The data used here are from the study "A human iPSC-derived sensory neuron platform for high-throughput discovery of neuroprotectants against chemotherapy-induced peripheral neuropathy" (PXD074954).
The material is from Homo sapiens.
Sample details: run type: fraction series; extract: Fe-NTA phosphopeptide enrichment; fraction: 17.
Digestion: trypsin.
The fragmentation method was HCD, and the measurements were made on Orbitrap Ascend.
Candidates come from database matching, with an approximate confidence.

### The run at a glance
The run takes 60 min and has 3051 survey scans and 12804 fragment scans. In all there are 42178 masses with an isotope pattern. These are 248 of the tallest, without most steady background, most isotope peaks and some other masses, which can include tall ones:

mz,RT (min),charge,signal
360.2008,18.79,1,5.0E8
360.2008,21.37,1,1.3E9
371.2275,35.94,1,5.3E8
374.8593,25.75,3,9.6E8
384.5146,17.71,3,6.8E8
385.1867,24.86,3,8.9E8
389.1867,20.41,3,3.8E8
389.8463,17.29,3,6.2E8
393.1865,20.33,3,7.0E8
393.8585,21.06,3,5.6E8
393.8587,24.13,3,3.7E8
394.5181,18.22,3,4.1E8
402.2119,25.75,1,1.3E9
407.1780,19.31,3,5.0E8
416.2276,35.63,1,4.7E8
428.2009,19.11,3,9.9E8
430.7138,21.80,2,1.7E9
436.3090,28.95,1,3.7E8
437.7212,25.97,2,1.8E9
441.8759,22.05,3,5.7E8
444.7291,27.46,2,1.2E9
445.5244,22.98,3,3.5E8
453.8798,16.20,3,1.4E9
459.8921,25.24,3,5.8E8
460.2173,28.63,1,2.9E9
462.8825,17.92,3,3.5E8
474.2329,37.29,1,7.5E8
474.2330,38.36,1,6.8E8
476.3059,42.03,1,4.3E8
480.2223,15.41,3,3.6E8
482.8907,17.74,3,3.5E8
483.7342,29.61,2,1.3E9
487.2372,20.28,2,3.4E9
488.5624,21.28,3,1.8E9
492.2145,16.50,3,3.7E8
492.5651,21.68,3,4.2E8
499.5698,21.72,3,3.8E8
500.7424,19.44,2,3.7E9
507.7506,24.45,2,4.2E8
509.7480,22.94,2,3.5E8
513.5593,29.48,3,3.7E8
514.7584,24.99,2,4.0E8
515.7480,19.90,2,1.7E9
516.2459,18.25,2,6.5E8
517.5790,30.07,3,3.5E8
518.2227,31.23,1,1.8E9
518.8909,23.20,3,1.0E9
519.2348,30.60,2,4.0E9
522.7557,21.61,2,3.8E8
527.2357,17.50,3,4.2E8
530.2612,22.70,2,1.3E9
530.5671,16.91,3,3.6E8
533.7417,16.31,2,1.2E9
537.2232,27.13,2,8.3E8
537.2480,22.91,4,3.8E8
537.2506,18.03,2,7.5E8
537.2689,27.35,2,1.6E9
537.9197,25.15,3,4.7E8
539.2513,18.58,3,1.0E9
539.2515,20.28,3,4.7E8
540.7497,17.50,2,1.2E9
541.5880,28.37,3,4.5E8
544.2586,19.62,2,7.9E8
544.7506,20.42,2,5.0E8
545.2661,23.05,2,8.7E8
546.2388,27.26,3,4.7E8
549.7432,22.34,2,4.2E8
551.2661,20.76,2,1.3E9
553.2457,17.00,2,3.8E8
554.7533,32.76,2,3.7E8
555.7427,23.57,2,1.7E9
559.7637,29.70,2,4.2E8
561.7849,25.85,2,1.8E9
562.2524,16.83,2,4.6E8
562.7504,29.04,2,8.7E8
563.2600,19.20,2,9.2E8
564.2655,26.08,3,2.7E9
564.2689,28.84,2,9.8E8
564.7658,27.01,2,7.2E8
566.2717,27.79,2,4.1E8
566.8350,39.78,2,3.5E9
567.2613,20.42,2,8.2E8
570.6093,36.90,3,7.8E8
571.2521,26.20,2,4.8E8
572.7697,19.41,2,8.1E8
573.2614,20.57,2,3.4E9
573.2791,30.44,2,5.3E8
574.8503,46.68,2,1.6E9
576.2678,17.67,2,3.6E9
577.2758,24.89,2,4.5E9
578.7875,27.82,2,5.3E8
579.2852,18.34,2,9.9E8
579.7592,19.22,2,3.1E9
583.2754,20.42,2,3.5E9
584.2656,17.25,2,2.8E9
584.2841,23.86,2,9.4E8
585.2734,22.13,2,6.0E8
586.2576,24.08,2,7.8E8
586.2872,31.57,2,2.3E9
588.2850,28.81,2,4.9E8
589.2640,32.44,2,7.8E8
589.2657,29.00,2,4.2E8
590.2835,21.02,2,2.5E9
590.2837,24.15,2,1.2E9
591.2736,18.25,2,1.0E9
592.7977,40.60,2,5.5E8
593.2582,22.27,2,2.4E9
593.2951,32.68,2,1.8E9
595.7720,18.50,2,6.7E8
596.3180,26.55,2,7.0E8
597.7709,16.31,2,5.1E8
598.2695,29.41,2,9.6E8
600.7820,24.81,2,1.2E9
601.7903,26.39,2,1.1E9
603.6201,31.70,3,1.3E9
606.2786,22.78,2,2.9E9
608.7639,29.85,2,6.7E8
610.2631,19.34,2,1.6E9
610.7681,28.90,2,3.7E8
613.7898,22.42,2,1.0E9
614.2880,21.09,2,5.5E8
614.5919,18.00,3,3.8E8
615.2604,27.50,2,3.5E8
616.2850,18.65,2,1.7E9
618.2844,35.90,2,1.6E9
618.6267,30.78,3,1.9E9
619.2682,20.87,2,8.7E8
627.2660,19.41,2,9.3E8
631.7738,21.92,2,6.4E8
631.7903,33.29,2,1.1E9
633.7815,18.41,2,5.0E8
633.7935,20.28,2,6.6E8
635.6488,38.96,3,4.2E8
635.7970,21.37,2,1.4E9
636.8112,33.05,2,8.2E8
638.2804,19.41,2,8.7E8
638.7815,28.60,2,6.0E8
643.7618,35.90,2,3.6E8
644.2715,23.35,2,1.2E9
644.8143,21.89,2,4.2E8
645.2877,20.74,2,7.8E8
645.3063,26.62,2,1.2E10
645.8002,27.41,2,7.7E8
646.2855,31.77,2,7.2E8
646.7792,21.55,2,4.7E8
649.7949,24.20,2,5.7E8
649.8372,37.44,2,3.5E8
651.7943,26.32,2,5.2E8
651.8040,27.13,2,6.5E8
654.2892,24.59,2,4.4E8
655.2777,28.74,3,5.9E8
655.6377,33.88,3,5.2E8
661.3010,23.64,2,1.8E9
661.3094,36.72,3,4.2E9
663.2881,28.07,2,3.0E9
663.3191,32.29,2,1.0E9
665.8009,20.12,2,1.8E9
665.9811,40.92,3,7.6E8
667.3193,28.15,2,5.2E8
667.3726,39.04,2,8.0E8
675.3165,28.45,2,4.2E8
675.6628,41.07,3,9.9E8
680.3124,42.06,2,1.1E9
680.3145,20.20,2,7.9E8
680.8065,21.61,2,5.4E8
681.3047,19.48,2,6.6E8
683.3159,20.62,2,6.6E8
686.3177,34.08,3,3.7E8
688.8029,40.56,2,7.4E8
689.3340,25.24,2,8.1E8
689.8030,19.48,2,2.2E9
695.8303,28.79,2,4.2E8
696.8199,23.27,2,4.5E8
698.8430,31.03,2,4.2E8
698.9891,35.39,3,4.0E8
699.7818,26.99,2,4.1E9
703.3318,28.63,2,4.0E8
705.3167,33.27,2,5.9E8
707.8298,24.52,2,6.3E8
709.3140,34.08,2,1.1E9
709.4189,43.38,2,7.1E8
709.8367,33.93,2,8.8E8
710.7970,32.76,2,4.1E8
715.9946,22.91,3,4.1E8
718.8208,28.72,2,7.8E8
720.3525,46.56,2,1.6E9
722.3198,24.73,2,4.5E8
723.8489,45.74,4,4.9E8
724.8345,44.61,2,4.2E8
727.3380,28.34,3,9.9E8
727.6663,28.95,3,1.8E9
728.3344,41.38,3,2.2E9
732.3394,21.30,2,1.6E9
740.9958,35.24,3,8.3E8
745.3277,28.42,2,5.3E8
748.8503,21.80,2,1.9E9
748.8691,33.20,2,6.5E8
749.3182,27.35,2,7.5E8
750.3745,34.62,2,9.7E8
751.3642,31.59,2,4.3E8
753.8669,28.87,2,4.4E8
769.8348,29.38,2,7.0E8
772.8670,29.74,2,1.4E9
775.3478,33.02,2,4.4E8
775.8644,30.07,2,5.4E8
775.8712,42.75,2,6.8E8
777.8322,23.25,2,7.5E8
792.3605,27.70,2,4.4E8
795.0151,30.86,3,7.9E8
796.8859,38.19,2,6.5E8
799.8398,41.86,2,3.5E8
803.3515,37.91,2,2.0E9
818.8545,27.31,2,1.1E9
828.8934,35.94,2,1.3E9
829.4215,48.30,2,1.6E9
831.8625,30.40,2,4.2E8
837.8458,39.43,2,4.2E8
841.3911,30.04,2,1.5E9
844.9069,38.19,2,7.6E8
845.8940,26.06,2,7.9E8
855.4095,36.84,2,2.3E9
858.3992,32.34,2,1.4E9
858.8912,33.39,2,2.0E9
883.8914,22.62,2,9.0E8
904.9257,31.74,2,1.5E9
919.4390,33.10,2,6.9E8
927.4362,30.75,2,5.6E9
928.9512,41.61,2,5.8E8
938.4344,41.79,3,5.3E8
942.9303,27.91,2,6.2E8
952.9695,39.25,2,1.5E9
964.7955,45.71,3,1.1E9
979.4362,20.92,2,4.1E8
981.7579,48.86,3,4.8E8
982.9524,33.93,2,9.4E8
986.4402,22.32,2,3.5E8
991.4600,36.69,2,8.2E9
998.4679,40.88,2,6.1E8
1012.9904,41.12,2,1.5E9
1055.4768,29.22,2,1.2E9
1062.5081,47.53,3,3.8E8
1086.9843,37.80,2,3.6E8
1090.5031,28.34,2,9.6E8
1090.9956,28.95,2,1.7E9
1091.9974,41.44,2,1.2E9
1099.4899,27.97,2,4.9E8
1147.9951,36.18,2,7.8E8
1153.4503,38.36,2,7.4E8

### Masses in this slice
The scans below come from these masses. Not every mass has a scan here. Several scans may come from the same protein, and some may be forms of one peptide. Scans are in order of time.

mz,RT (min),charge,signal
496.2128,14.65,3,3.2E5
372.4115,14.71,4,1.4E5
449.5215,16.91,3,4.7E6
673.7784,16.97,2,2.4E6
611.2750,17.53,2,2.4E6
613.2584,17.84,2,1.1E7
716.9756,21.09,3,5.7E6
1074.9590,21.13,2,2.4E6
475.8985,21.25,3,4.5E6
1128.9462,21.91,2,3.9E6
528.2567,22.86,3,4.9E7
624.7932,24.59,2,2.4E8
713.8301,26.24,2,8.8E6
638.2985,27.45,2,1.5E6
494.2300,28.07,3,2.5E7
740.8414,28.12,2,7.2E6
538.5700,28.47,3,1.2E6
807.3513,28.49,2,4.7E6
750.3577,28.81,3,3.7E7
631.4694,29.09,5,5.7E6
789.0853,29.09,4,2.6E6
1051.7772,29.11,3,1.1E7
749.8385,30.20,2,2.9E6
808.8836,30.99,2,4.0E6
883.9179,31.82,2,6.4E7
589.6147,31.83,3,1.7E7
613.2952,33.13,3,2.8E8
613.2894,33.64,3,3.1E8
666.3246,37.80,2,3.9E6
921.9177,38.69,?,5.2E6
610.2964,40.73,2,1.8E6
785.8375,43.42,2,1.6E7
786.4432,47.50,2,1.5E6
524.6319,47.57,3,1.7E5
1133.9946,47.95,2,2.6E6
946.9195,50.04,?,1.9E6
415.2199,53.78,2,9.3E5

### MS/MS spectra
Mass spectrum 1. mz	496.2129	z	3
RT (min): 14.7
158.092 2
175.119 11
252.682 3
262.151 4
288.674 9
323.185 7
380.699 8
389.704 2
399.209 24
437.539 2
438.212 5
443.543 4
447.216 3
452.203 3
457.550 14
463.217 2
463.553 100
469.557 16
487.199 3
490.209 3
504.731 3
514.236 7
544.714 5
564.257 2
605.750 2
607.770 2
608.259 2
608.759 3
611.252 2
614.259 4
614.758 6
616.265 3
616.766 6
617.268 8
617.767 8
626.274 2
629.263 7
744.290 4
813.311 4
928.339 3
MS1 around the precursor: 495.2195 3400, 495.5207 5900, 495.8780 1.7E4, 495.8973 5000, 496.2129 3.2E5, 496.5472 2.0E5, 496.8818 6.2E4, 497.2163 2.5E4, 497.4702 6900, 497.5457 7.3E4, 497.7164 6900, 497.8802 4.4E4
Fragment matches:
y1 +R 175.119
y2 +S 262.151
y3 +H 399.209
y4 +D 514.236
y5 +D 629.263
y6 +D 744.290
b2 2+ +(+304.21)-RD 288.674
b5 2+ +S(+79.97)DD 487.199
b6 2+ +D 544.714
y1-NH3 158.092
y5-H2O 611.252
y7-H3PO4 813.311
y8-H3PO4 928.339
b3-H3PO4 2+ 323.185
b4-H3PO4 2+ 380.699
b5-H3PO4 2+ 438.212
b7-H3PO4 2+ 564.257
b8-H3PO4 2+ 607.770
parent-H3PO4 3+ 463.553
parent-H2O 3+ 490.209
Best match: (+304.21)-RDS(+79.97)DDDHSR 99%
Source protein: NHS-like protein 1 (NHSL1, Q5SYE7)

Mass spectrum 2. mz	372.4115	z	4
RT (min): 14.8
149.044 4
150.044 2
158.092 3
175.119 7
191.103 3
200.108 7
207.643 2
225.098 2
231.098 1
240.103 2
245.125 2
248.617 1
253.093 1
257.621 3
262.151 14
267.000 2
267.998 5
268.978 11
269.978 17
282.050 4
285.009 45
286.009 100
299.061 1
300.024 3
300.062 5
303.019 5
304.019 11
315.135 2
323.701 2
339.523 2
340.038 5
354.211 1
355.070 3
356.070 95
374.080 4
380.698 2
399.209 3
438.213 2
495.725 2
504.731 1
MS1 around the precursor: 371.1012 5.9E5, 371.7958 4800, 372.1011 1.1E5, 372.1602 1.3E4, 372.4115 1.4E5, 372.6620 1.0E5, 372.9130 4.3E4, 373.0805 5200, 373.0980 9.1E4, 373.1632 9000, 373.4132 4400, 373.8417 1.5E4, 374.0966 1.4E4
The same neutral mass as scan 1, at another charge and at about the same time. Recurring here: that scan's y1, y2 and y3.
Fragment matches:
y1 +R 175.119
y2 +S 262.151
y3 +H 399.209
y3 2+ 200.108
y4 2+ +D 257.621
y5 2+ +D 315.135
y1-NH3 158.092
y2-NH3 245.125
y3-H2O 2+ 191.103
y4-H2O 2+ 248.617
b4-H3PO4 2+ 380.698
b5-H3PO4 2+ 438.213
b6-H3PO4 2+ 495.725
Best match: (+304.21)-RDS(+79.97)DDDHSR 90%
Source protein: NHS-like protein 1 (NHSL1, Q5SYE7)

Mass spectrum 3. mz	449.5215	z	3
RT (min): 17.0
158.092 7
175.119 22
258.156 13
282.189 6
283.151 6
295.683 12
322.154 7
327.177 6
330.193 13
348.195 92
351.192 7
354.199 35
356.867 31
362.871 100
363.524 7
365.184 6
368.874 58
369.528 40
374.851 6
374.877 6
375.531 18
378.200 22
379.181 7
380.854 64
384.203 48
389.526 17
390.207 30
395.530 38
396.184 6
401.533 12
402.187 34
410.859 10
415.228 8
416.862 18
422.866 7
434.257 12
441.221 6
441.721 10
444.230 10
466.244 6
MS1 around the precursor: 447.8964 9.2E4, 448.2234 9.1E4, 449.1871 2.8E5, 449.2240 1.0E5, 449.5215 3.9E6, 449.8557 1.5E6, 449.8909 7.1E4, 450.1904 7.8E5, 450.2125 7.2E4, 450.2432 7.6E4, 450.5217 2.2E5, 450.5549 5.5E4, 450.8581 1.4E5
Fragment matches:
y1 +R 175.119
y2 +M(+15.99) 322.154
b1 +(+304.21)-E 434.257
b2 2+ +R 295.683
b3 2+ +S(+79.97) 379.181
y1-NH3 158.092
y2-CH4SO 258.156
b3-H3PO4 2+ 330.193
parent-H3PO4 3+ 416.862
Best match: (+304.21)-ERS(+79.97)TS(+79.97)M(+15.99)R 65%; (+304.21)-ERS(+79.97)T(+79.97)SM(+15.99)R 25%
The fragments leave the site open.
Source protein: Splicing regulatory glutamine/lysine-rich protein 1 (SREK1, Q8WXA9)

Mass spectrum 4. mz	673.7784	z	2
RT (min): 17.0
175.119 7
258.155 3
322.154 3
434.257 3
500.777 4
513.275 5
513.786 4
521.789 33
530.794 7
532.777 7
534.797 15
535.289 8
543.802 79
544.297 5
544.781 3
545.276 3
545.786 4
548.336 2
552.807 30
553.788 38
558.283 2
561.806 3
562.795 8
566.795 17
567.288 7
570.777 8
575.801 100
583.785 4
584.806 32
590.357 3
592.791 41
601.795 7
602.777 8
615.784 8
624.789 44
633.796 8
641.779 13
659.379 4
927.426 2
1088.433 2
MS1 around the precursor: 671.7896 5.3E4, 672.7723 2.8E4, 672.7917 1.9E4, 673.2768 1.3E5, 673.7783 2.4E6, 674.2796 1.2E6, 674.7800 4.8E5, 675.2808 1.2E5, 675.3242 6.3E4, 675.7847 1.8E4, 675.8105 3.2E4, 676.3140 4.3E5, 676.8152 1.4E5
Fragment matches:
y1 +R 175.119
y2 +M(+15.99) 322.154
b1 +(+304.21)-E 434.257
b2 +R 590.357
y2-CH4SO 258.155
b3-H3PO4 659.379
b5-H3PO4 927.426
parent-H3PO4 2+ 624.789
parent-CH4SO 2+ 641.779
Best match: (+304.21)-ERS(+79.97)TS(+79.97)M(+15.99)R 65%; (+304.21)-ERS(+79.97)T(+79.97)SM(+15.99)R 15%; (+304.21)-ERST(+79.97)S(+79.97)M(+15.99)R 10%
The fragments leave the site open.
Source protein: Splicing regulatory glutamine/lysine-rich protein 1 (SREK1, Q8WXA9)

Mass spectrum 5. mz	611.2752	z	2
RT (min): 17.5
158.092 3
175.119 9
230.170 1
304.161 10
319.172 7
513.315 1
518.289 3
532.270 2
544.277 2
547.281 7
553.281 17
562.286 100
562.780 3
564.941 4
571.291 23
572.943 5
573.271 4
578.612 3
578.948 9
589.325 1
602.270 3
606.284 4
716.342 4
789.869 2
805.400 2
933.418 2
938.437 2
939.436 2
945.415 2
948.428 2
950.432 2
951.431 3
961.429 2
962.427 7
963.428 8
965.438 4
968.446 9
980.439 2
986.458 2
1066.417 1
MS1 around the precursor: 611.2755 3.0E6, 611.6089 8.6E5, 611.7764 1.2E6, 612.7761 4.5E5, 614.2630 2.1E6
Fragment matches:
y1 +R 175.119
y3 +GS 319.172
y6 +ASE 606.284
y1-NH3 158.092
b3-H3PO4 518.289
b4-H3PO4 589.325
b6-H3PO4 805.400
parent-H3PO4 2+ 562.286
parent-H2O 2+ 602.270
Best match: (+304.21)-GSS(+79.97)ASEGSR 60%; (+304.21)-GS(+79.97)SASEGSR 35%
The fragments leave the site open.
Source protein: Cadherin EGF LAG seven-pass G-type receptor 2 (CELSR2, Q9HCU4)

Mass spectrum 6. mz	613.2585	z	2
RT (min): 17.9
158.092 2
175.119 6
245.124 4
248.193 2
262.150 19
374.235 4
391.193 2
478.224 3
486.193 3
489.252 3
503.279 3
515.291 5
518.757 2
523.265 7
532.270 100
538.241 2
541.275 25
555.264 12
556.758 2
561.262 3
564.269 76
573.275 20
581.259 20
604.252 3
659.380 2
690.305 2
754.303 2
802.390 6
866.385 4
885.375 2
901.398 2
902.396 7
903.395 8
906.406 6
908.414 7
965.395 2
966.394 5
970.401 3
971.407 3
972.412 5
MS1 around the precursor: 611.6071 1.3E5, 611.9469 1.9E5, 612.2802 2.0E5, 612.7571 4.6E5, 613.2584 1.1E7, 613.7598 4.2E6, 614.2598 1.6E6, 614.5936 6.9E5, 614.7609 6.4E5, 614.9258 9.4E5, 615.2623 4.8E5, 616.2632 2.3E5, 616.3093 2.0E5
Fragment matches:
y1 +R 175.119
y2 +S 262.150
y3 +E 391.193
y4 +S 478.224
y6 +EM(+15.99) 754.303
y1-NH3 158.092
y2-NH3 245.124
y5-CH4SO 561.262
y6-CH4SO 690.305
b2-H3PO4 503.279
b5-H3PO4 866.385
parent-H3PO4 2+ 564.269
parent-CH4SO 2+ 581.259
parent-H2O 2+ 604.252
Best match: (+304.21)-S(+79.97)EM(+15.99)SESR 99%
Source protein: Guanine nucleotide exchange factor DBS (MCF2L, O15068)

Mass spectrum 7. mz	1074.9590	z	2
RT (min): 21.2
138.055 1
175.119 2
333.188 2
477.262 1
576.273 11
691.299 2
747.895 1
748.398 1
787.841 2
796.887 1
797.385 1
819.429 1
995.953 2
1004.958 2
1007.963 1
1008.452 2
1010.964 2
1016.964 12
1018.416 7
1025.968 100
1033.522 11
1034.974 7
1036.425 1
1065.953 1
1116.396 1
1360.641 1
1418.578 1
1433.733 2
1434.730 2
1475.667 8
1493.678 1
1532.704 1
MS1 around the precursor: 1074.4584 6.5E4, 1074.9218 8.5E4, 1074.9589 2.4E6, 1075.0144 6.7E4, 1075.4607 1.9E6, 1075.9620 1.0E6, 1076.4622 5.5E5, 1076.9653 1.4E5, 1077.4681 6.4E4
Fragment matches:
y1 +R 175.119
y3 +AS 333.188
y6 +GGE 576.273
y7 +D 691.299
y11 1116.396
b2 +(+304.21)-GD 477.262
b5 +RGE 819.429
b7 +VD 1033.522
y11-H3PO4 1018.416
y15-H3PO4 1418.578
y16-H3PO4 2+ 787.841
b11-H3PO4 1360.641
b12-H3PO4 1475.667
parent-H3PO4 2+ 1025.968
parent-H2O 2+ 1065.953
Best match: (+304.21)-GDRGEVDSNGS(+79.97)DGGEASR 60%; (+304.21)-GDRGEVDS(+79.97)NGSDGGEASR 40%
The fragments leave the site open.
Source protein: Lysine-specific demethylase 3B (KDM3B, Q7LBC6)

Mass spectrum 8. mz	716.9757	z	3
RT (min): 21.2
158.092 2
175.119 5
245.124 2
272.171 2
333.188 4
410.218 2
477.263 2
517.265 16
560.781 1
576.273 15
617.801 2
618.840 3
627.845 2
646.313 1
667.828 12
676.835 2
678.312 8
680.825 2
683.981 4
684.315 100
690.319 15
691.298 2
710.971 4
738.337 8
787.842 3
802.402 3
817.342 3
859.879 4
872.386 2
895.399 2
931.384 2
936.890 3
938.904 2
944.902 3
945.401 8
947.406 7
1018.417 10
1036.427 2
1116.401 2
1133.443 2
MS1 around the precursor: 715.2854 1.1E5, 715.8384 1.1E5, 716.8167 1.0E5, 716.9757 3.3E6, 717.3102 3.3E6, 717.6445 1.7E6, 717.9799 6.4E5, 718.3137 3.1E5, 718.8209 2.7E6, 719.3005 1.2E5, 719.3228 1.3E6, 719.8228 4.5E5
Fragment matches:
y1 +R 175.119
y3 +AS 333.188
y6 +GGE 576.273
y7 +D 691.298
y11 1116.401
b2 +(+304.21)-GD 477.263
b5 2+ +RGE 410.218
b7 2+ +VD 517.265
b8 2+ +S 560.781
b9 2+ +N 617.801
b10 2+ +G 646.313
y1-NH3 158.092
y2-NH3 245.124
y9-H3PO4 817.342
y10-H3PO4 931.384
y11-H3PO4 1018.417
y12-H3PO4 1133.443
y16-H3PO4 2+ 787.842
b5-NH3 802.402
b11-H3PO4 2+ 680.825
b12-H3PO4 2+ 738.337
b15-H3PO4 2+ 859.879
b16-H3PO4 2+ 895.399
parent-H3PO4 3+ 684.315
parent-H2O 3+ 710.971
Best match: (+304.21)-GDRGEVDSNGS(+79.97)DGGEASR 99%
Source protein: Lysine-specific demethylase 3B (KDM3B, Q7LBC6)

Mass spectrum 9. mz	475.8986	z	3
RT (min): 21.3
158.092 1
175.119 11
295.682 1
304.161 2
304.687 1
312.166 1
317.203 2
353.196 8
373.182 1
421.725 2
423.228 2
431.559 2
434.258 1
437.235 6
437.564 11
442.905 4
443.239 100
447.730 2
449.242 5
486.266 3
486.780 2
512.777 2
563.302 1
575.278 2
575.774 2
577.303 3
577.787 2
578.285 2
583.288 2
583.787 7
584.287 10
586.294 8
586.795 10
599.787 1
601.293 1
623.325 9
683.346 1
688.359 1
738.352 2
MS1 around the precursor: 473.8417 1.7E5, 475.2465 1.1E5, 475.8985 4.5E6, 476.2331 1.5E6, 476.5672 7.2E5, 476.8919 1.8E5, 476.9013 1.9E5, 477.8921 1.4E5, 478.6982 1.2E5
Fragment matches:
y1 +R 175.119
y2 +E 304.161
b1 +(+304.21)-E 434.258
b2 2+ +R 295.682
b3 2+ +D 353.196
b4 2+ +H 421.725
y1-NH3 158.092
y3-H3PO4 373.182
y4-H3PO4 486.266
y5-H3PO4 623.325
y5-H3PO4 2+ 312.166
y6-H3PO4 738.352
y7-H3PO4 2+ 447.730
b3-NH3 688.359
b6-H3PO4 2+ 512.777
b7-H3PO4 2+ 577.303
parent-H3PO4 3+ 443.239
Best match: (+304.21)-ERDHIS(+79.97)ER 99%
Source protein: Splicing regulatory glutamine/lysine-rich protein 1 (SREK1, Q8WXA9)

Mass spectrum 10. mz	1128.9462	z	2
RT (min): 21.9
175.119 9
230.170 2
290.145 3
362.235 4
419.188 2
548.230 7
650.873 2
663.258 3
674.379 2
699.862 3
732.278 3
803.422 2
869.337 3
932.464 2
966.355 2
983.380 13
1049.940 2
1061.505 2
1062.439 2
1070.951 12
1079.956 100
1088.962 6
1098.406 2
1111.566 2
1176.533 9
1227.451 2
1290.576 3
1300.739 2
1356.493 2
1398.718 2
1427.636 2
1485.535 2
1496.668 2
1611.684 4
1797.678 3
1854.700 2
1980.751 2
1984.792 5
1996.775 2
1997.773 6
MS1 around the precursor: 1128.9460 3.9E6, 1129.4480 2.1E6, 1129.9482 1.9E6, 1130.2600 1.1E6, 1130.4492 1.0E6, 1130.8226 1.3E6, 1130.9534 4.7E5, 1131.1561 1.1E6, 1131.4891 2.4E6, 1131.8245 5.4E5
Fragment matches:
y1 +R 175.119
y2 +D 290.145
y3 +E 419.188
y4 +E 548.230
y5 +D 663.258
b1 +(+304.21)-G 362.235
b4 +PSQ 674.379
b5 +E 803.422
b6 +E 932.464
b7 +E 1061.505
b8 +D 1176.533
b9 +N 1290.576
b10 +H 1427.636
y6-H3PO4 732.278
y7-H3PO4 869.337
y8-H3PO4 983.380
y9-H3PO4 1098.406
y10-H3PO4 1227.451
y11-H3PO4 1356.493
y12-H3PO4 1485.535
y15-H3PO4 1797.678
b11-H3PO4 1496.668
b12-H3PO4 1611.684
b15-H3PO4 1984.792
parent-H3PO4 2+ 1079.956
Best match: (+304.21)-GPSQEEEDNHS(+79.97)DEEDR 99%
Source protein: Zinc finger CCCH domain-containing protein 18 (ZC3H18, Q86VM9)

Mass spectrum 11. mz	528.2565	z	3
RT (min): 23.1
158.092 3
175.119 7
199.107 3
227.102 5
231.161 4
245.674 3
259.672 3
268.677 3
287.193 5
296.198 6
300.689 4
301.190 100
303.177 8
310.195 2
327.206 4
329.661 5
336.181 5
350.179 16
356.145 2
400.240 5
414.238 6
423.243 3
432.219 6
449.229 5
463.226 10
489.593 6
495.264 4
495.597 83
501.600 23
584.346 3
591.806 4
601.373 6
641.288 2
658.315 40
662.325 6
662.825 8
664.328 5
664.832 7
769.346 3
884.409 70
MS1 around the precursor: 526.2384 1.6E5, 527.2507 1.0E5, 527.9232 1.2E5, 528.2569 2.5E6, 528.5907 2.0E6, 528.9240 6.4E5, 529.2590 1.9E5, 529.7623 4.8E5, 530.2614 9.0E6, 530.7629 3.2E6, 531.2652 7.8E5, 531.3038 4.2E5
Fragment matches:
y1 +R 175.119
y3 +AG 303.177
y4 +E 432.219
y6 +PE 658.315
y6 2+ 329.661
y8 +PE 884.409
b1 2+ +(+304.21)-R 231.161
b2 2+ +G 259.672
b3 2+ +T(+79.97) 350.179
b5 2+ +PE 463.226
y1-NH3 158.092
y6-NH3 641.288
y7-H2O 769.346
b3-H3PO4 601.373
b3-H3PO4 2+ 301.190
b5-H3PO4 2+ 414.238
b8-H3PO4 2+ 591.806
parent-H3PO4 3+ 495.597
internal PE-CO 199.107
internal PE 227.102
internal EPE 356.145
Best match: (+304.21)-RGT(+79.97)PEPEEAGR 99%
Source protein: Zinc finger and BTB domain-containing protein 47 (ZBTB47, Q9UFB7)

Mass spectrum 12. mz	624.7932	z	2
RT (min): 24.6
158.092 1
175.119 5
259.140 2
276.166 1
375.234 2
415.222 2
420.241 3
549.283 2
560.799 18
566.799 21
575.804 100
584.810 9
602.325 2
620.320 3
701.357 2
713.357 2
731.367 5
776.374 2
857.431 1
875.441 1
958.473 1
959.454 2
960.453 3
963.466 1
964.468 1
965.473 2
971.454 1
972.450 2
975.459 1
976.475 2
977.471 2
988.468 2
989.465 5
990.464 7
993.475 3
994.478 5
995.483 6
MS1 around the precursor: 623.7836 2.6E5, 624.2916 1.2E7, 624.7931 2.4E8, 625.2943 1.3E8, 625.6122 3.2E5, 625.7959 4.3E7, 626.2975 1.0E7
Fragment matches:
y1 +R 175.119
y2 +T 276.166
y3 +V 375.234
b1 +(+304.21)-D 420.241
b2 +E 549.283
b3 +A 620.320
y1-NH3 158.092
y2-NH3 259.140
y6-H3PO4 602.325
y7-H3PO4 731.367
b5-H3PO4 776.374
b6-H3PO4 875.441
parent-H3PO4 2+ 575.804
Best match: (+304.21)-DEASS(+79.97)VTR 50%; (+304.21)-DEAS(+79.97)SVTR 50%
The fragments leave the site open.
Source protein: Zinc finger CCCH domain-containing protein 18 (ZC3H18, Q86VM9)

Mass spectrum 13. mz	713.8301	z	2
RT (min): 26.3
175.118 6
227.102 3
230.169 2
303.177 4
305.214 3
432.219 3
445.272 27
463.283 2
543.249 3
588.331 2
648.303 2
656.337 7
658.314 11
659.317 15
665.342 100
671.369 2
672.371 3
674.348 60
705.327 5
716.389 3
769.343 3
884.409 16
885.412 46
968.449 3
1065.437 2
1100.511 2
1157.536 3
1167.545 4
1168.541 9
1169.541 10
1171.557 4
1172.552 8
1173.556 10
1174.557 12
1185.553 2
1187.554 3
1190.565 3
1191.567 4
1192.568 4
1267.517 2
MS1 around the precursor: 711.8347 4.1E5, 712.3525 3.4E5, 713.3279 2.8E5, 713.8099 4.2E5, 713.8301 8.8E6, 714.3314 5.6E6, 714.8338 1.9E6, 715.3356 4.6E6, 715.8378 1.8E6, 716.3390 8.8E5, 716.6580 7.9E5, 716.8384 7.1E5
Against scan 11, the neutral mass is about 156.10 Da lighter. Recurring here: that scan's y1, y3, y4, y6 and y8.
Fragment matches:
y1 +R 175.118
y3 +AG 303.177
y4 +E 432.219
y6 +PE 658.314
y8 +PE 884.409
b2 +(+304.21)-GT(+79.97) 543.249
b4 +PE 769.343
b2-H3PO4 445.272
b4-H3PO4 671.369
cleaved tag 305.214
Best match: (+304.21)-GT(+79.97)PEPEEAGR 99%
Source protein: Zinc finger and BTB domain-containing protein 47 (ZBTB47, Q9UFB7)

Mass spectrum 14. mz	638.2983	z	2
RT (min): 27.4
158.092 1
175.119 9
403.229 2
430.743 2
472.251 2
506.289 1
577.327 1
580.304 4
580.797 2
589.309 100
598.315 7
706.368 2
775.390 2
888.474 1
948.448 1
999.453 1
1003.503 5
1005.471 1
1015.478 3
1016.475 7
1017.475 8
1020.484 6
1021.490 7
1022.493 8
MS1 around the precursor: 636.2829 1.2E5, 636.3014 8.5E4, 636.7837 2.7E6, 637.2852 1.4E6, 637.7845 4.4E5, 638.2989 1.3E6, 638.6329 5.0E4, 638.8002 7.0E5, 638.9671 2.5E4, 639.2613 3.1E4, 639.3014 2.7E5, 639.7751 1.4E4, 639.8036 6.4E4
Fragment matches:
y1 +R 175.119
y3 +LD 403.229
b2 +(+304.21)-SN 506.289
b3 +A 577.327
b4 +E 706.368
y1-NH3 158.092
y4-H3PO4 472.251
b5-H3PO4 775.390
b6-H3PO4 888.474
b7-H3PO4 1003.503
parent-H3PO4 2+ 589.309
Best match: (+304.21)-SNAES(+79.97)LDR 99%
Source protein: Uridine-cytidine kinase-like 1 (UCKL1, Q9NWZ5)

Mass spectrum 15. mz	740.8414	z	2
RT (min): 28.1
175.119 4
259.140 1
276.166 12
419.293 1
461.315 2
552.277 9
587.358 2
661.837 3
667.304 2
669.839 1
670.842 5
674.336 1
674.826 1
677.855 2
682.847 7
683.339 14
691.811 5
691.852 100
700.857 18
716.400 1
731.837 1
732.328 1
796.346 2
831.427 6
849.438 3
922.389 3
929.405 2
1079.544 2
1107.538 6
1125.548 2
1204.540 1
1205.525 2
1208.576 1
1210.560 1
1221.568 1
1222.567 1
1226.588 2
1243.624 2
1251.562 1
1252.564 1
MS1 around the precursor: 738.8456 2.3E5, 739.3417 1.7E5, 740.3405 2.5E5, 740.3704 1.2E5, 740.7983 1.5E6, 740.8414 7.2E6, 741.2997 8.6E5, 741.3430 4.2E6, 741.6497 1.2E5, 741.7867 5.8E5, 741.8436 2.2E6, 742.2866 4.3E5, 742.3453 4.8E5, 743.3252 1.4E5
Fragment matches:
y1 +R 175.119
y2 +T 276.166
y4 +FE 552.277
y5 +D 667.304
y6 +E 796.346
b1 +(+304.21)-R 461.315
b5 929.405
b7 +FE 1205.525
y2-NH3 259.140
y8-H3PO4 922.389
b3-H3PO4 587.358
b4-H3PO4 716.400
b5-H3PO4 831.427
b7-H3PO4 1107.538
b8-H3PO4 1208.576
parent-H3PO4 2+ 691.852
parent-H2O 2+ 731.837
parent-NH3 2+ 732.328
Best match: (+304.21)-RGS(+79.97)EDFETR 99%
Source protein: BCLAF1 and THRAP3 family member 3 (BCLAF3, A2AJT9)

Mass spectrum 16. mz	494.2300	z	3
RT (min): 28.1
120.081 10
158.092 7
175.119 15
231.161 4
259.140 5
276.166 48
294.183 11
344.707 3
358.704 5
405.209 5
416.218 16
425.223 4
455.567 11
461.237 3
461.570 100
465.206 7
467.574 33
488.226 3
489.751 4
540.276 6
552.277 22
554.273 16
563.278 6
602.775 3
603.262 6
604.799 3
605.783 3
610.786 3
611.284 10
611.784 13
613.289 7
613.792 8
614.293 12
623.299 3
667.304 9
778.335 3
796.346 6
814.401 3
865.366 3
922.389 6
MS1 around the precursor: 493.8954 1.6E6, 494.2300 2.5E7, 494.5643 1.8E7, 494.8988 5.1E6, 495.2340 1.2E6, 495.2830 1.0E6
Same neutral mass as scan 15, in a different charge state and at about the same time. The peaks in common include that scan's y1, y2, y4, y5 and y6.
Fragment matches:
y1 +R 175.119
y2 +T 276.166
y3 +E 405.209
y4 +F 552.277
y5 +D 667.304
y6 +E 796.346
b1 2+ +(+304.21)-R 231.161
b5 2+ 465.206
b7 2+ +FE 603.262
y1-NH3 158.092
y2-NH3 259.140
y6-H2O 778.335
y7-H3PO4 865.366
y8-H3PO4 922.389
b3-H3PO4 2+ 294.183
b4-H3PO4 2+ 358.704
b5-H3PO4 2+ 416.218
b6-H3PO4 2+ 489.751
b7-H3PO4 2+ 554.273
b8-H3PO4 2+ 604.799
parent-H3PO4 3+ 461.570
parent-H2O 3+ 488.226
imm F 120.081
Best match: (+304.21)-RGS(+79.97)EDFETR 99%
Source protein: BCLAF1 and THRAP3 family member 3 (BCLAF3, A2AJT9)

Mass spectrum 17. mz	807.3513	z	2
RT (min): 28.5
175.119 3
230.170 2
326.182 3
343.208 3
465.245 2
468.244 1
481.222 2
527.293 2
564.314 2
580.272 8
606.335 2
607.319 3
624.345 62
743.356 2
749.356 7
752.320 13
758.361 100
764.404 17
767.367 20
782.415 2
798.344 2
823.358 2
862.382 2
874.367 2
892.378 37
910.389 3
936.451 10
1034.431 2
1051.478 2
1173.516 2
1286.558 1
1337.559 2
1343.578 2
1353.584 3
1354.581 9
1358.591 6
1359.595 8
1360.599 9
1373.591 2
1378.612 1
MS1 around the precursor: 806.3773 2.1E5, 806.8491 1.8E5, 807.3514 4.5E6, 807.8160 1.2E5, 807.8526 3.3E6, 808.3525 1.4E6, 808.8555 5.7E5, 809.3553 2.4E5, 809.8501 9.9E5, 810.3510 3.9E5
Fragment matches:
y1 +R 175.119
y3 +PA 343.208
y5 +PS 527.293
y6 +P 624.345
y8 +AS(+79.97) 862.382
y10 +GD 1034.431
b1 +(+304.21)-C(+57.02) 465.245
b2 +D 580.272
b4 +GD 752.320
b5 +A 823.358
y3-NH3 326.182
y6-H2O 606.335
y6-NH3 607.319
y8-H3PO4 764.404
y10-H3PO4 936.451
y11-H3PO4 1051.478
b6-H3PO4 892.378
b9-H3PO4 1173.516
parent-H3PO4 2+ 758.361
parent-H2O 2+ 798.344
Best match: (+304.21)-C(+57.02)DGDAS(+79.97)PPSPAR 99%
Source protein: Histone RNA hairpin-binding protein (SLBP, Q14493)

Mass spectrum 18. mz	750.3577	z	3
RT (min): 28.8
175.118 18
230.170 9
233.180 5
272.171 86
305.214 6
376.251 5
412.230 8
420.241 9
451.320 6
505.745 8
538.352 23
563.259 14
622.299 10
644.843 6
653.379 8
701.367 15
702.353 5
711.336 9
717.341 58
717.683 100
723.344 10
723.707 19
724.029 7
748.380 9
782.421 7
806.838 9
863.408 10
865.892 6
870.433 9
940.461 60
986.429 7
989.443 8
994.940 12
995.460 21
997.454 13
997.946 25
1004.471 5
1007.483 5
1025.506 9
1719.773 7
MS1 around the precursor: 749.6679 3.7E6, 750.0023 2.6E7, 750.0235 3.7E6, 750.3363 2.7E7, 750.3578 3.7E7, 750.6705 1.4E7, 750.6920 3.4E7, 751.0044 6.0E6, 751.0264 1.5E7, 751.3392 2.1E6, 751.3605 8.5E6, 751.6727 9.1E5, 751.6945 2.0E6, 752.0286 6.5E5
Fragment matches:
y1 +R 175.118
y2 +P 272.171
b1 +(+304.21)-A 376.251
b5 748.380
b6 +D 863.408
b11 2+ 870.433
b13 2+ +GT(+79.97) 989.443
y4-H3PO4 412.230
y9-H3PO4 2+ 644.843
y10-H3PO4 2+ 702.353
b13-H3PO4 2+ 940.461
cleaved tag 305.214
Best match: (+304.21)-AGAEDDEEK(+304.21)GEGT(+79.97)PR 90%
Source protein: Zinc finger CCCH domain-containing protein 18 (ZC3H18, Q86VM9)

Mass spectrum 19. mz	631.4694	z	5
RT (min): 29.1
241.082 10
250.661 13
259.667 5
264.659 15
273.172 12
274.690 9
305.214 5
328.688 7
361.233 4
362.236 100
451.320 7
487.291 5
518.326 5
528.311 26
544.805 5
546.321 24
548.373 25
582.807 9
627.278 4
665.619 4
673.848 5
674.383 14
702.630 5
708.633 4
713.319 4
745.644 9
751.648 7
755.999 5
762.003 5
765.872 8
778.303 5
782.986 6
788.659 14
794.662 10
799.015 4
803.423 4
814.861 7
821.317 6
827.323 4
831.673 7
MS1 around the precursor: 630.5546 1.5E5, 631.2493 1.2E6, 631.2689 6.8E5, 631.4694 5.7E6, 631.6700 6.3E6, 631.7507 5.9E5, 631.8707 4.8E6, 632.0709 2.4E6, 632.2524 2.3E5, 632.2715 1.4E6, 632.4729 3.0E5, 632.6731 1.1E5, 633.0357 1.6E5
Compared with scan 10, this peptide measures about 896.43 Da heavier. Shared peaks include that scan's b1, b4 and b5.
Fragment matches:
y1 +K(+304.21) 451.320
y2 +P 548.373
y2 2+ 274.690
y17 3+ 827.323
b1 +(+304.21)-G 362.236
b3 +PS 546.321
b4 +Q 674.383
b5 +E 803.423
y6-H3PO4 2+ 487.291
y7-H3PO4 2+ 544.805
y9-H3PO4 2+ 673.848
y11-H3PO4 2+ 814.861
b3-H2O 528.311
a3 518.326
cleaved tag 305.214
Best match: (+304.21)-GPSQEEEDNHS(+79.97)DEEDRAS(+79.97)EPK(+304.21) 99%
Source protein: Zinc finger CCCH domain-containing protein 18 (ZC3H18, Q86VM9)

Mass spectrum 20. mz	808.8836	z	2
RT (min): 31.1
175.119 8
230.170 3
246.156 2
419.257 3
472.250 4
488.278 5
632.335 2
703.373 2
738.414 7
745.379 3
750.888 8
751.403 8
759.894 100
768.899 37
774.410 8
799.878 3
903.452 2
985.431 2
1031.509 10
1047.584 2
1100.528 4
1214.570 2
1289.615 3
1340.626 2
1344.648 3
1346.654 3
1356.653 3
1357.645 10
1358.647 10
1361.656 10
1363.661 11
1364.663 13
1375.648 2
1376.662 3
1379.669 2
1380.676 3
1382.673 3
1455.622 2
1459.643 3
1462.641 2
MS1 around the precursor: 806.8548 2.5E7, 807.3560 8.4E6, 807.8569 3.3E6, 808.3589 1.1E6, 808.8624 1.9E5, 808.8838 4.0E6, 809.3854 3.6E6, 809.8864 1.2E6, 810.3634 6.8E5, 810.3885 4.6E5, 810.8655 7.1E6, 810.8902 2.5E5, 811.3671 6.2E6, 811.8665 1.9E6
Fragment matches:
y1 +R 175.119
y5 632.335
y6 +A 703.373
y7 +A 774.410
y8 +E 903.452
y10 +GA 1031.509
b1 +(+304.21)-N 419.257
b7 985.431
y11-H3PO4 1100.528
b2-H3PO4 488.278
b5-H3PO4 745.379
parent-H3PO4 2+ 759.894
parent-H2O 2+ 799.878
Best match: (+304.21)-NS(+79.97)GAEAAQLSER 99%
Source protein: NHS-like protein 1 (NHSL1, Q5SYE7)

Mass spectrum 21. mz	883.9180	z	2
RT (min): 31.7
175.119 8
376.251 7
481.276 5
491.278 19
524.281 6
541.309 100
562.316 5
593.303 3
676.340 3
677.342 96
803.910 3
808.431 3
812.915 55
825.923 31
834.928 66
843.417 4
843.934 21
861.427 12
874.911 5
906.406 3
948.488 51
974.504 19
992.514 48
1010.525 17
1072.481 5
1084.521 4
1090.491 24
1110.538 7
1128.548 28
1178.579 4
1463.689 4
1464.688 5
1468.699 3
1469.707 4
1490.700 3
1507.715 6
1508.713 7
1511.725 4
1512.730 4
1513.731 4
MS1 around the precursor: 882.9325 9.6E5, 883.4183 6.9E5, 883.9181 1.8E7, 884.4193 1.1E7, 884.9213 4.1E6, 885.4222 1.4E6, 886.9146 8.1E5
Fragment matches:
y1 +R 175.119
y5 541.309
y8 +PTS(+79.97) 906.406
y10 +PS 1090.491
b1 +(+304.21)-A 376.251
b2 +D 491.278
b3 +A 562.316
b4 +D 677.342
b6 +PS 861.427
y5-NH3 524.281
y8-H3PO4 808.431
y10-H3PO4 992.514
y10-H2O 1072.481
y12-H3PO4 1178.579
b6-H2O 843.417
b9-H3PO4 1128.548
parent-H3PO4 2+ 834.928
parent-H2O 2+ 874.911
Best match: (+304.21)-ADADPSPTS(+79.97)PPTAR 90%; (+304.21)-ADADPSPT(+79.97)SPPTAR 5%
The fragments leave the site open.
Source protein: Uridine-cytidine kinase-like 1 (UCKL1, Q9NWZ5)

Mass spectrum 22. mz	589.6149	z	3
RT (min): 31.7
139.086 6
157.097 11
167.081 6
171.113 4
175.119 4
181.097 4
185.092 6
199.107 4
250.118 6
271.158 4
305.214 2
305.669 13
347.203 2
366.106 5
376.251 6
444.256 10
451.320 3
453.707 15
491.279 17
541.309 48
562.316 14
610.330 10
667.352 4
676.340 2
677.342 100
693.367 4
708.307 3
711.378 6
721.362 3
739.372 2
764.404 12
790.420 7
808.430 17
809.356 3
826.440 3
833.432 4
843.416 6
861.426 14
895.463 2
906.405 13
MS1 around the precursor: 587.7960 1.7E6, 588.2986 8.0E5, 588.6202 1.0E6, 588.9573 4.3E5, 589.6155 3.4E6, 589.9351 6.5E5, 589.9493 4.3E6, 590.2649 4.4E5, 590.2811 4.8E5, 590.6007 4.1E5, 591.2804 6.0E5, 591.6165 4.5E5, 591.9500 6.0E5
The same neutral mass as scan 21, in a different charge state and at about the same time. Shared peaks include that scan's b1, b2, b3, b4, b6, y1, y5 and y8.
Fragment matches:
y1 +R 175.119
y3 +TA 347.203
y4 +P 444.256
y5 +P 541.309
y5 2+ 271.158
y6 +S(+79.97) 708.307
y7 +T 809.356
y8 +P 906.405
y8 2+ 453.707
b1 +(+304.21)-A 376.251
b2 +D 491.279
b3 +A 562.316
b4 +D 677.342
b6 +PS 861.426
y6-H3PO4 610.330
y6-H3PO4 2+ 305.669
y7-H3PO4 711.378
y8-H3PO4 808.430
y9-H3PO4 895.463
b6-H2O 843.416
a6 833.432
internal PS-CO 157.097
internal PS-H2O 167.081
internal PT-CO 171.113
internal PT-H2O 181.097
internal PS 185.092
internal PT 199.107
internal PTS(+79.97) 366.106
cleaved tag 305.214
Best match: (+304.21)-ADADPSPTS(+79.97)PPTAR 99%
Source protein: Uridine-cytidine kinase-like 1 (UCKL1, Q9NWZ5)

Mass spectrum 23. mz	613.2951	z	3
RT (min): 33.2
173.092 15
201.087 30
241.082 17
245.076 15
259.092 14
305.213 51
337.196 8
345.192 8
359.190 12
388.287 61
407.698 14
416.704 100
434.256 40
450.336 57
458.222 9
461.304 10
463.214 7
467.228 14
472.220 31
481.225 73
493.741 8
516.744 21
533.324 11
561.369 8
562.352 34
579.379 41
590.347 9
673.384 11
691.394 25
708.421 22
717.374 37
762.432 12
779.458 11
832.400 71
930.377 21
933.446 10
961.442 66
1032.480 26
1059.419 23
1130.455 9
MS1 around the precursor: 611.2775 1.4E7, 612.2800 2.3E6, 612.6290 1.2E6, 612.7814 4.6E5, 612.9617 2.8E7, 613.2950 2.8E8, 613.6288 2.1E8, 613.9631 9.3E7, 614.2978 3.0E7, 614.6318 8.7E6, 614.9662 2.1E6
Fragment matches:
y4 832.400
y4 2+ 416.704
y5 +E 961.442
y5 2+ 481.225
y6 +A 1032.480
y6 2+ 516.744
y4-H2O 2+ 407.698
y5-H2O 2+ 472.220
Best match: (+304.21)-EENEAES(+79.97)DVK(+304.21) 70%
Source protein: DNA primase small subunit (PRIM1, P49642), if the peptide is right

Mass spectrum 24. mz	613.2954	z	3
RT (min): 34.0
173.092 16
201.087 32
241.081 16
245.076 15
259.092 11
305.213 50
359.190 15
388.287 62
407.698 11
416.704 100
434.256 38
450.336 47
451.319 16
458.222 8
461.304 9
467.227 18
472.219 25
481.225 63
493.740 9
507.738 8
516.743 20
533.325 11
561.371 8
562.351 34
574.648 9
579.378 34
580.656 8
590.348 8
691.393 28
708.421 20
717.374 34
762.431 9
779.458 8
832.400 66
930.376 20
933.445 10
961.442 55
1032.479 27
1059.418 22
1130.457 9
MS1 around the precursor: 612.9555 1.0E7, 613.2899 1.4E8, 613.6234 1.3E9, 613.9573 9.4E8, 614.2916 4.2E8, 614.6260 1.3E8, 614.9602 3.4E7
Fragment matches:
y1 +K(+304.21) 451.319
y4 +S(+79.97)DV 832.400
y4 2+ 416.704
y5 +E 961.442
y5 2+ 481.225
y6 +A 1032.479
y6 2+ 516.743
b1 +(+304.21)-E 434.256
y4-H2O 2+ 407.698
y5-H2O 2+ 472.219
y6-H2O 2+ 507.738
Best match: (+304.21)-EENEAES(+79.97)DVK(+304.21) 75%
Source protein: DNA primase small subunit (PRIM1, P49642), if the peptide is right

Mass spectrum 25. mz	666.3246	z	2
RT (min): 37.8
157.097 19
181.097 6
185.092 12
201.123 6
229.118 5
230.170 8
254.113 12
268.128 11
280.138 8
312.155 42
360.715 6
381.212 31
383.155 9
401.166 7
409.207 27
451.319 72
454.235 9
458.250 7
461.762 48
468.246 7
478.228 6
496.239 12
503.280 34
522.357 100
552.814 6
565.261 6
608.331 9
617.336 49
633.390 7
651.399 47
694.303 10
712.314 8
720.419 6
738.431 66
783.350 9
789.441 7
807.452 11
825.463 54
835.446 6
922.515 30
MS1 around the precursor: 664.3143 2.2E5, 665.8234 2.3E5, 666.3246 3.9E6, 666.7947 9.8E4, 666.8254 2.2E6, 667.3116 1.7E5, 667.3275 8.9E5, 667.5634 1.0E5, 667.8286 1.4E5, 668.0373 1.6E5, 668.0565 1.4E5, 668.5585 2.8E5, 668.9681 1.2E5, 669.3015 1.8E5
Fragment matches: no assignments
Best match: unassigned

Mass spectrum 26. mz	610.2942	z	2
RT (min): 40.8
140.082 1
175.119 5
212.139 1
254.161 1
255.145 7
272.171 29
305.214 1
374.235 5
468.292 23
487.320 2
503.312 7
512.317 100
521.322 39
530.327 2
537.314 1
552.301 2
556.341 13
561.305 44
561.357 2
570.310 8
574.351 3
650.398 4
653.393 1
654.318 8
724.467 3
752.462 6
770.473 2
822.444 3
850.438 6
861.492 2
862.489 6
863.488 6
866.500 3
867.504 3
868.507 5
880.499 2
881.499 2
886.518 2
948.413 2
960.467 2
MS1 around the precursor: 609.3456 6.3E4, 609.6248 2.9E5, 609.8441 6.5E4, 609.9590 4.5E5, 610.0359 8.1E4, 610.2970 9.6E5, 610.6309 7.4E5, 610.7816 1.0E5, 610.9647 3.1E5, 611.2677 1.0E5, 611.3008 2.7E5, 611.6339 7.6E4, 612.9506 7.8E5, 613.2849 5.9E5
Fragment matches:
y1 +R 175.119
y2 +P 272.171
y4 +PV 468.292
b5 948.413
y2-H2O 254.161
y2-NH3 255.145
y5-H3PO4 537.314
y6-H3PO4 650.398
b2-H3PO4 487.320
b3-H3PO4 654.318
b5-H3PO4 850.438
parent-H3PO4 2+ 561.305
cleaved tag 305.214
Best match: (+304.21)-S(+79.97)LS(+79.97)PVPR 99%
Source protein: BCLAF1 and THRAP3 family member 3 (BCLAF3, A2AJT9)

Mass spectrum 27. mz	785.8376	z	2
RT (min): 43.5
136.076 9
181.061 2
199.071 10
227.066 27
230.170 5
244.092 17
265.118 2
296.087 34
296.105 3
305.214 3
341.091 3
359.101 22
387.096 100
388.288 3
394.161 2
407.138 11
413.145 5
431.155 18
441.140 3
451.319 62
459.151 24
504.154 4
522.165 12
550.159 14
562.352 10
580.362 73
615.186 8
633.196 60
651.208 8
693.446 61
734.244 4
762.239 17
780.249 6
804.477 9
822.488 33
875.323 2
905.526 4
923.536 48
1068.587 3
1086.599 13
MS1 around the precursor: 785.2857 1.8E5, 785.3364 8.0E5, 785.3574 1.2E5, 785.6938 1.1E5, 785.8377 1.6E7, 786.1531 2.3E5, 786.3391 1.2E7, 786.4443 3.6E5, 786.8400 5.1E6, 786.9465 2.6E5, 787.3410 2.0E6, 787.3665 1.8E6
Fragment matches:
y1 +K(+304.21) 451.319
y2 +E 580.362
y3 +L 693.446
y4 +E 822.488
y5 +T 923.536
y6 +Y 1086.599
y2-H2O 562.352
y4-H2O 804.477
y5-H2O 905.526
y6-H2O 1068.587
b2-H3PO4 227.066
b3-H3PO4 387.096
b4-H3PO4 550.159
b5-H3PO4 651.208
b6-H3PO4 780.249
internal YT 265.118
internal YTE 394.161
imm Y 136.076
cleaved tag 305.214
Best match: (+42.01)-S(+79.97)DC(+57.02)YTELEK(+304.21) 99%
Source protein: Protein S100-A16 (S100A16, Q96FQ6)

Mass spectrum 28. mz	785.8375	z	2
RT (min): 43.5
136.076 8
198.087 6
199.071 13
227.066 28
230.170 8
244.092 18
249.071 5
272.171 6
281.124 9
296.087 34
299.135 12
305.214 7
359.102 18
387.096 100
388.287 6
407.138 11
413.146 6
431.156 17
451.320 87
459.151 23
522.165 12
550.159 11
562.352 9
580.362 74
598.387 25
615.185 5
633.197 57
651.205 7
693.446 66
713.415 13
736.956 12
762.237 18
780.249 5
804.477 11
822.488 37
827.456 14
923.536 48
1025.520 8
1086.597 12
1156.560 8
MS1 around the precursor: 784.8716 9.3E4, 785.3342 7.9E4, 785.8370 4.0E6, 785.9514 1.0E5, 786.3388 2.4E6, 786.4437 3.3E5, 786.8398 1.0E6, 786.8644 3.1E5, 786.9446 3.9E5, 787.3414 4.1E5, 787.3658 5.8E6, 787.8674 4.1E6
Same precursor as scan 27 and at about the same time. Recurring here: scan 27's y1, y2, y3, y4, y5 and y6.
Fragment matches:
y1 +K(+304.21) 451.320
y2 +E 580.362
y3 +L 693.446
y4 +E 822.488
y5 +T 923.536
y6 +Y 1086.597
y2-H2O 562.352
y4-H2O 804.477
b2-H3PO4 227.066
b3-H3PO4 387.096
b4-H3PO4 550.159
b5-H3PO4 651.205
b6-H3PO4 780.249
imm Y 136.076
cleaved tag 305.214
Best match: (+42.01)-S(+79.97)DC(+57.02)YTELEK(+304.21) 99%
Source protein: Protein S100-A16 (S100A16, Q96FQ6)

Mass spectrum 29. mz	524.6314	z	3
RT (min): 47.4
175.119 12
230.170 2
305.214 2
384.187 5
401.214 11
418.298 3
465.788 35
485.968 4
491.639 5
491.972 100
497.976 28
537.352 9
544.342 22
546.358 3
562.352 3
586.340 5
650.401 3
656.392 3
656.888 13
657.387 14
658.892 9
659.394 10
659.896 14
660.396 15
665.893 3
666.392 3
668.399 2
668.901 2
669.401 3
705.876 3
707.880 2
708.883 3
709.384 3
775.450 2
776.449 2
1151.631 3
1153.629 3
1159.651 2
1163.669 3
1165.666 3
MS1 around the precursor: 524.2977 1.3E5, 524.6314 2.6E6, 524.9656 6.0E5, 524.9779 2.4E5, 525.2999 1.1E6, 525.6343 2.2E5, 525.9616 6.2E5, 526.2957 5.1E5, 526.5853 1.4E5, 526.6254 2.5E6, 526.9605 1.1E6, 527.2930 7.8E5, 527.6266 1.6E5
Fragment matches:
y1 +R 175.119
y3 +PE 401.214
y5 2+ +PK(+304.21) 465.788
b1 +(+304.21)-L 418.298
b5 2+ 586.340
y3-NH3 384.187
b3-H3PO4 544.342
b5-H3PO4 2+ 537.352
b7-H3PO4 2+ 650.401
parent-H3PO4 3+ 491.972
cleaved tag 305.214
Best match: (+304.21)-LGS(+79.97)PK(+304.21)PER 98%
Source protein: Zinc finger CCCH domain-containing protein 18 (ZC3H18, Q86VM9)

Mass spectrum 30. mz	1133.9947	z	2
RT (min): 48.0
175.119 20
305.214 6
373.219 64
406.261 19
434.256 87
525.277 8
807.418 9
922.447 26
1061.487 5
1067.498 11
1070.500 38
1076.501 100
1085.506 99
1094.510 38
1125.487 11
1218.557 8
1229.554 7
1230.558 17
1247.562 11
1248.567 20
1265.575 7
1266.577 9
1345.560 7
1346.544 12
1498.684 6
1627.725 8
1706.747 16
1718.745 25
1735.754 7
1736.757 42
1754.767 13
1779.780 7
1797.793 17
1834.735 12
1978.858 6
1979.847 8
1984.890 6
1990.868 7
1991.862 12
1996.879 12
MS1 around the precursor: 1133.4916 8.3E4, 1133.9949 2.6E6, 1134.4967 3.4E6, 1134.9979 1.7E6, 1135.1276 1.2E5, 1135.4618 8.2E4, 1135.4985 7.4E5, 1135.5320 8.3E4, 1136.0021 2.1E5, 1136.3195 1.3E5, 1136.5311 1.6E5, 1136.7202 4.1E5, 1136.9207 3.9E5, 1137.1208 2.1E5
Fragment matches:
y1 +R 175.119
y3 +PT 373.219
b1 +(+304.21)-E 434.256
b4 +PFE 807.418
b5 +D 922.447
y12-H3PO4 1247.562
y16-H3PO4 1735.754
a1 406.261
parent-NH3 2+ 1125.487
cleaved tag 305.214
Best match: (+304.21)-EPFEDGFANGEEST(+79.97)PTR 70%; (+304.21)-EPFEDGFANGEES(+79.97)TPTR 20%
The fragments leave the site open.
Source protein: Solute carrier family 12 member 2 (SLC12A2, P55011)

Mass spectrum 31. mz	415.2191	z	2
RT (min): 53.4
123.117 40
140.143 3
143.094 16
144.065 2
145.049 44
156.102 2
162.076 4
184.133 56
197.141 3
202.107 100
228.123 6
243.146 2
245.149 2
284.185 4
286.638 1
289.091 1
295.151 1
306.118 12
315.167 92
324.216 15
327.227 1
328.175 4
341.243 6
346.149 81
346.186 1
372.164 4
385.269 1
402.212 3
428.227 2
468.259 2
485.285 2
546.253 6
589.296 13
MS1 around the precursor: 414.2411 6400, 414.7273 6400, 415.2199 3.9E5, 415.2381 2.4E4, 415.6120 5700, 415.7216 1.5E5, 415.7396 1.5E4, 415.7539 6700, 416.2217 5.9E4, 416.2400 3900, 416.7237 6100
Fragment matches: no assignments
Best match: no peptide assigned

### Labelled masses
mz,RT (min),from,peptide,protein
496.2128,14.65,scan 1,(+304.21)-RDS(+79.97)DDDHSR,NHSL1
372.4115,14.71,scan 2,(+304.21)-RDS(+79.97)DDDHSR,NHSL1
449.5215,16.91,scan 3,(+304.21)-ERS(+79.97)TS(+79.97)M(+15.99)R (site uncertain),SREK1
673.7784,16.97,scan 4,(+304.21)-ERS(+79.97)TS(+79.97)M(+15.99)R (site uncertain),SREK1
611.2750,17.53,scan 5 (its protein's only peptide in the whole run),(+304.21)-GSS(+79.97)ASEGSR (site uncertain),CELSR2 (rests on one peptide)
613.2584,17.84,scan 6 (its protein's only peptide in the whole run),(+304.21)-S(+79.97)EM(+15.99)SESR,MCF2L (rests on one peptide)
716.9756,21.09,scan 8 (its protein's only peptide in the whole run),(+304.21)-GDRGEVDSNGS(+79.97)DGGEASR,KDM3B (rests on one peptide)
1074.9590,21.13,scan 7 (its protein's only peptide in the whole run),(+304.21)-GDRGEVDSNGS(+79.97)DGGEASR (site uncertain),KDM3B (rests on one peptide)
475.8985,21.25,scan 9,(+304.21)-ERDHIS(+79.97)ER,SREK1
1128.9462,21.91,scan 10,(+304.21)-GPSQEEEDNHS(+79.97)DEEDR,ZC3H18
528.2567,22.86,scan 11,(+304.21)-RGT(+79.97)PEPEEAGR,ZBTB47
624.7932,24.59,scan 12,(+304.21)-DEASS(+79.97)VTR (site uncertain),ZC3H18
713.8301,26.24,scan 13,(+304.21)-GT(+79.97)PEPEEAGR,ZBTB47
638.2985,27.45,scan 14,(+304.21)-SNAES(+79.97)LDR,UCKL1
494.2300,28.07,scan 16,(+304.21)-RGS(+79.97)EDFETR,BCLAF3
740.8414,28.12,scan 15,(+304.21)-RGS(+79.97)EDFETR,BCLAF3
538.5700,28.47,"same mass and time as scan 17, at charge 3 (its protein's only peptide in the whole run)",(+304.21)-C(+57.02)DGDAS(+79.97)PPSPAR,SLBP (rests on one peptide)
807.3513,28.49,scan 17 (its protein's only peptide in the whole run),(+304.21)-C(+57.02)DGDAS(+79.97)PPSPAR,SLBP (rests on one peptide)
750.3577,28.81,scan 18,(+304.21)-AGAEDDEEK(+304.21)GEGT(+79.97)PR,ZC3H18
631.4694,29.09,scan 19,(+304.21)-GPSQEEEDNHS(+79.97)DEEDRAS(+79.97)EPK(+304.21),ZC3H18
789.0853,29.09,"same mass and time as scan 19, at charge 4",(+304.21)-GPSQEEEDNHS(+79.97)DEEDRAS(+79.97)EPK(+304.21),ZC3H18
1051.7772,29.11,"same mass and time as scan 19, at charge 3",(+304.21)-GPSQEEEDNHS(+79.97)DEEDRAS(+79.97)EPK(+304.21),ZC3H18
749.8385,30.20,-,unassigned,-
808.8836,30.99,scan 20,(+304.21)-NS(+79.97)GAEAAQLSER,NHSL1
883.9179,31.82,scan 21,(+304.21)-ADADPSPTS(+79.97)PPTAR (site uncertain),UCKL1
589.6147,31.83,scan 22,(+304.21)-ADADPSPTS(+79.97)PPTAR,UCKL1
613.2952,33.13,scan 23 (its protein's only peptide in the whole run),(+304.21)-EENEAES(+79.97)DVK(+304.21) (uncertain),"PRIM1, if the peptide is right (rests on one peptide)"
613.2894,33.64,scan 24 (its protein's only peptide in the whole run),(+304.21)-EENEAES(+79.97)DVK(+304.21) (uncertain),"PRIM1, if the peptide is right (rests on one peptide)"
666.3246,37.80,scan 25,unassigned,-
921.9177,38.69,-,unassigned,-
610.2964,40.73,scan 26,(+304.21)-S(+79.97)LS(+79.97)PVPR,BCLAF3
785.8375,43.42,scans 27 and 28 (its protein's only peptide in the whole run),(+42.01)-S(+79.97)DC(+57.02)YTELEK(+304.21),S100A16 (rests on one peptide)
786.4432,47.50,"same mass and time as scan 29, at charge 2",(+304.21)-LGS(+79.97)PK(+304.21)PER,ZC3H18
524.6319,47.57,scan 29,(+304.21)-LGS(+79.97)PK(+304.21)PER,ZC3H18
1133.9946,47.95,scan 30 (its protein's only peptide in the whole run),(+304.21)-EPFEDGFANGEEST(+79.97)PTR (site uncertain),SLC12A2 (rests on one peptide)
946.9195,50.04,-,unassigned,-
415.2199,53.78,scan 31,unassigned,-

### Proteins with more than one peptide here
- Scans 1, 2 and 20: 2 peptides of NHS-like protein 1 (NHSL1, Q5SYE7). These scans cover residues 1088-1099 and 1375-1383 of its 1610 residues.
- Scans 3, 4 and 9: 2 peptides of Splicing regulatory glutamine/lysine-rich protein 1 (SREK1, Q8WXA9). These scans cover residues 422-429 and 433-439 of its 508 residues.
- Scans 10, 12, 18, 19 and 29: 5 peptides of Zinc finger CCCH domain-containing protein 18 (ZC3H18, Q86VM9). These scans cover residues 57-77, 114-121, 150-164 and 866-873 of its 953 residues.
- Scans 11 and 13: 2 peptides of Zinc finger and BTB domain-containing protein 47 (ZBTB47, Q9UFB7). These scans cover residues 388-398 of its 747 residues.
- Scans 14, 21 and 22: 2 peptides of Uridine-cytidine kinase-like 1 (UCKL1, Q9NWZ5). These scans cover residues 8-21 and 39-46 of its 548 residues.
- Scans 15, 16 and 26: 2 peptides of BCLAF1 and THRAP3 family member 3 (BCLAF3, A2AJT9). These scans cover residues 15-21 and 190-198 of its 711 residues.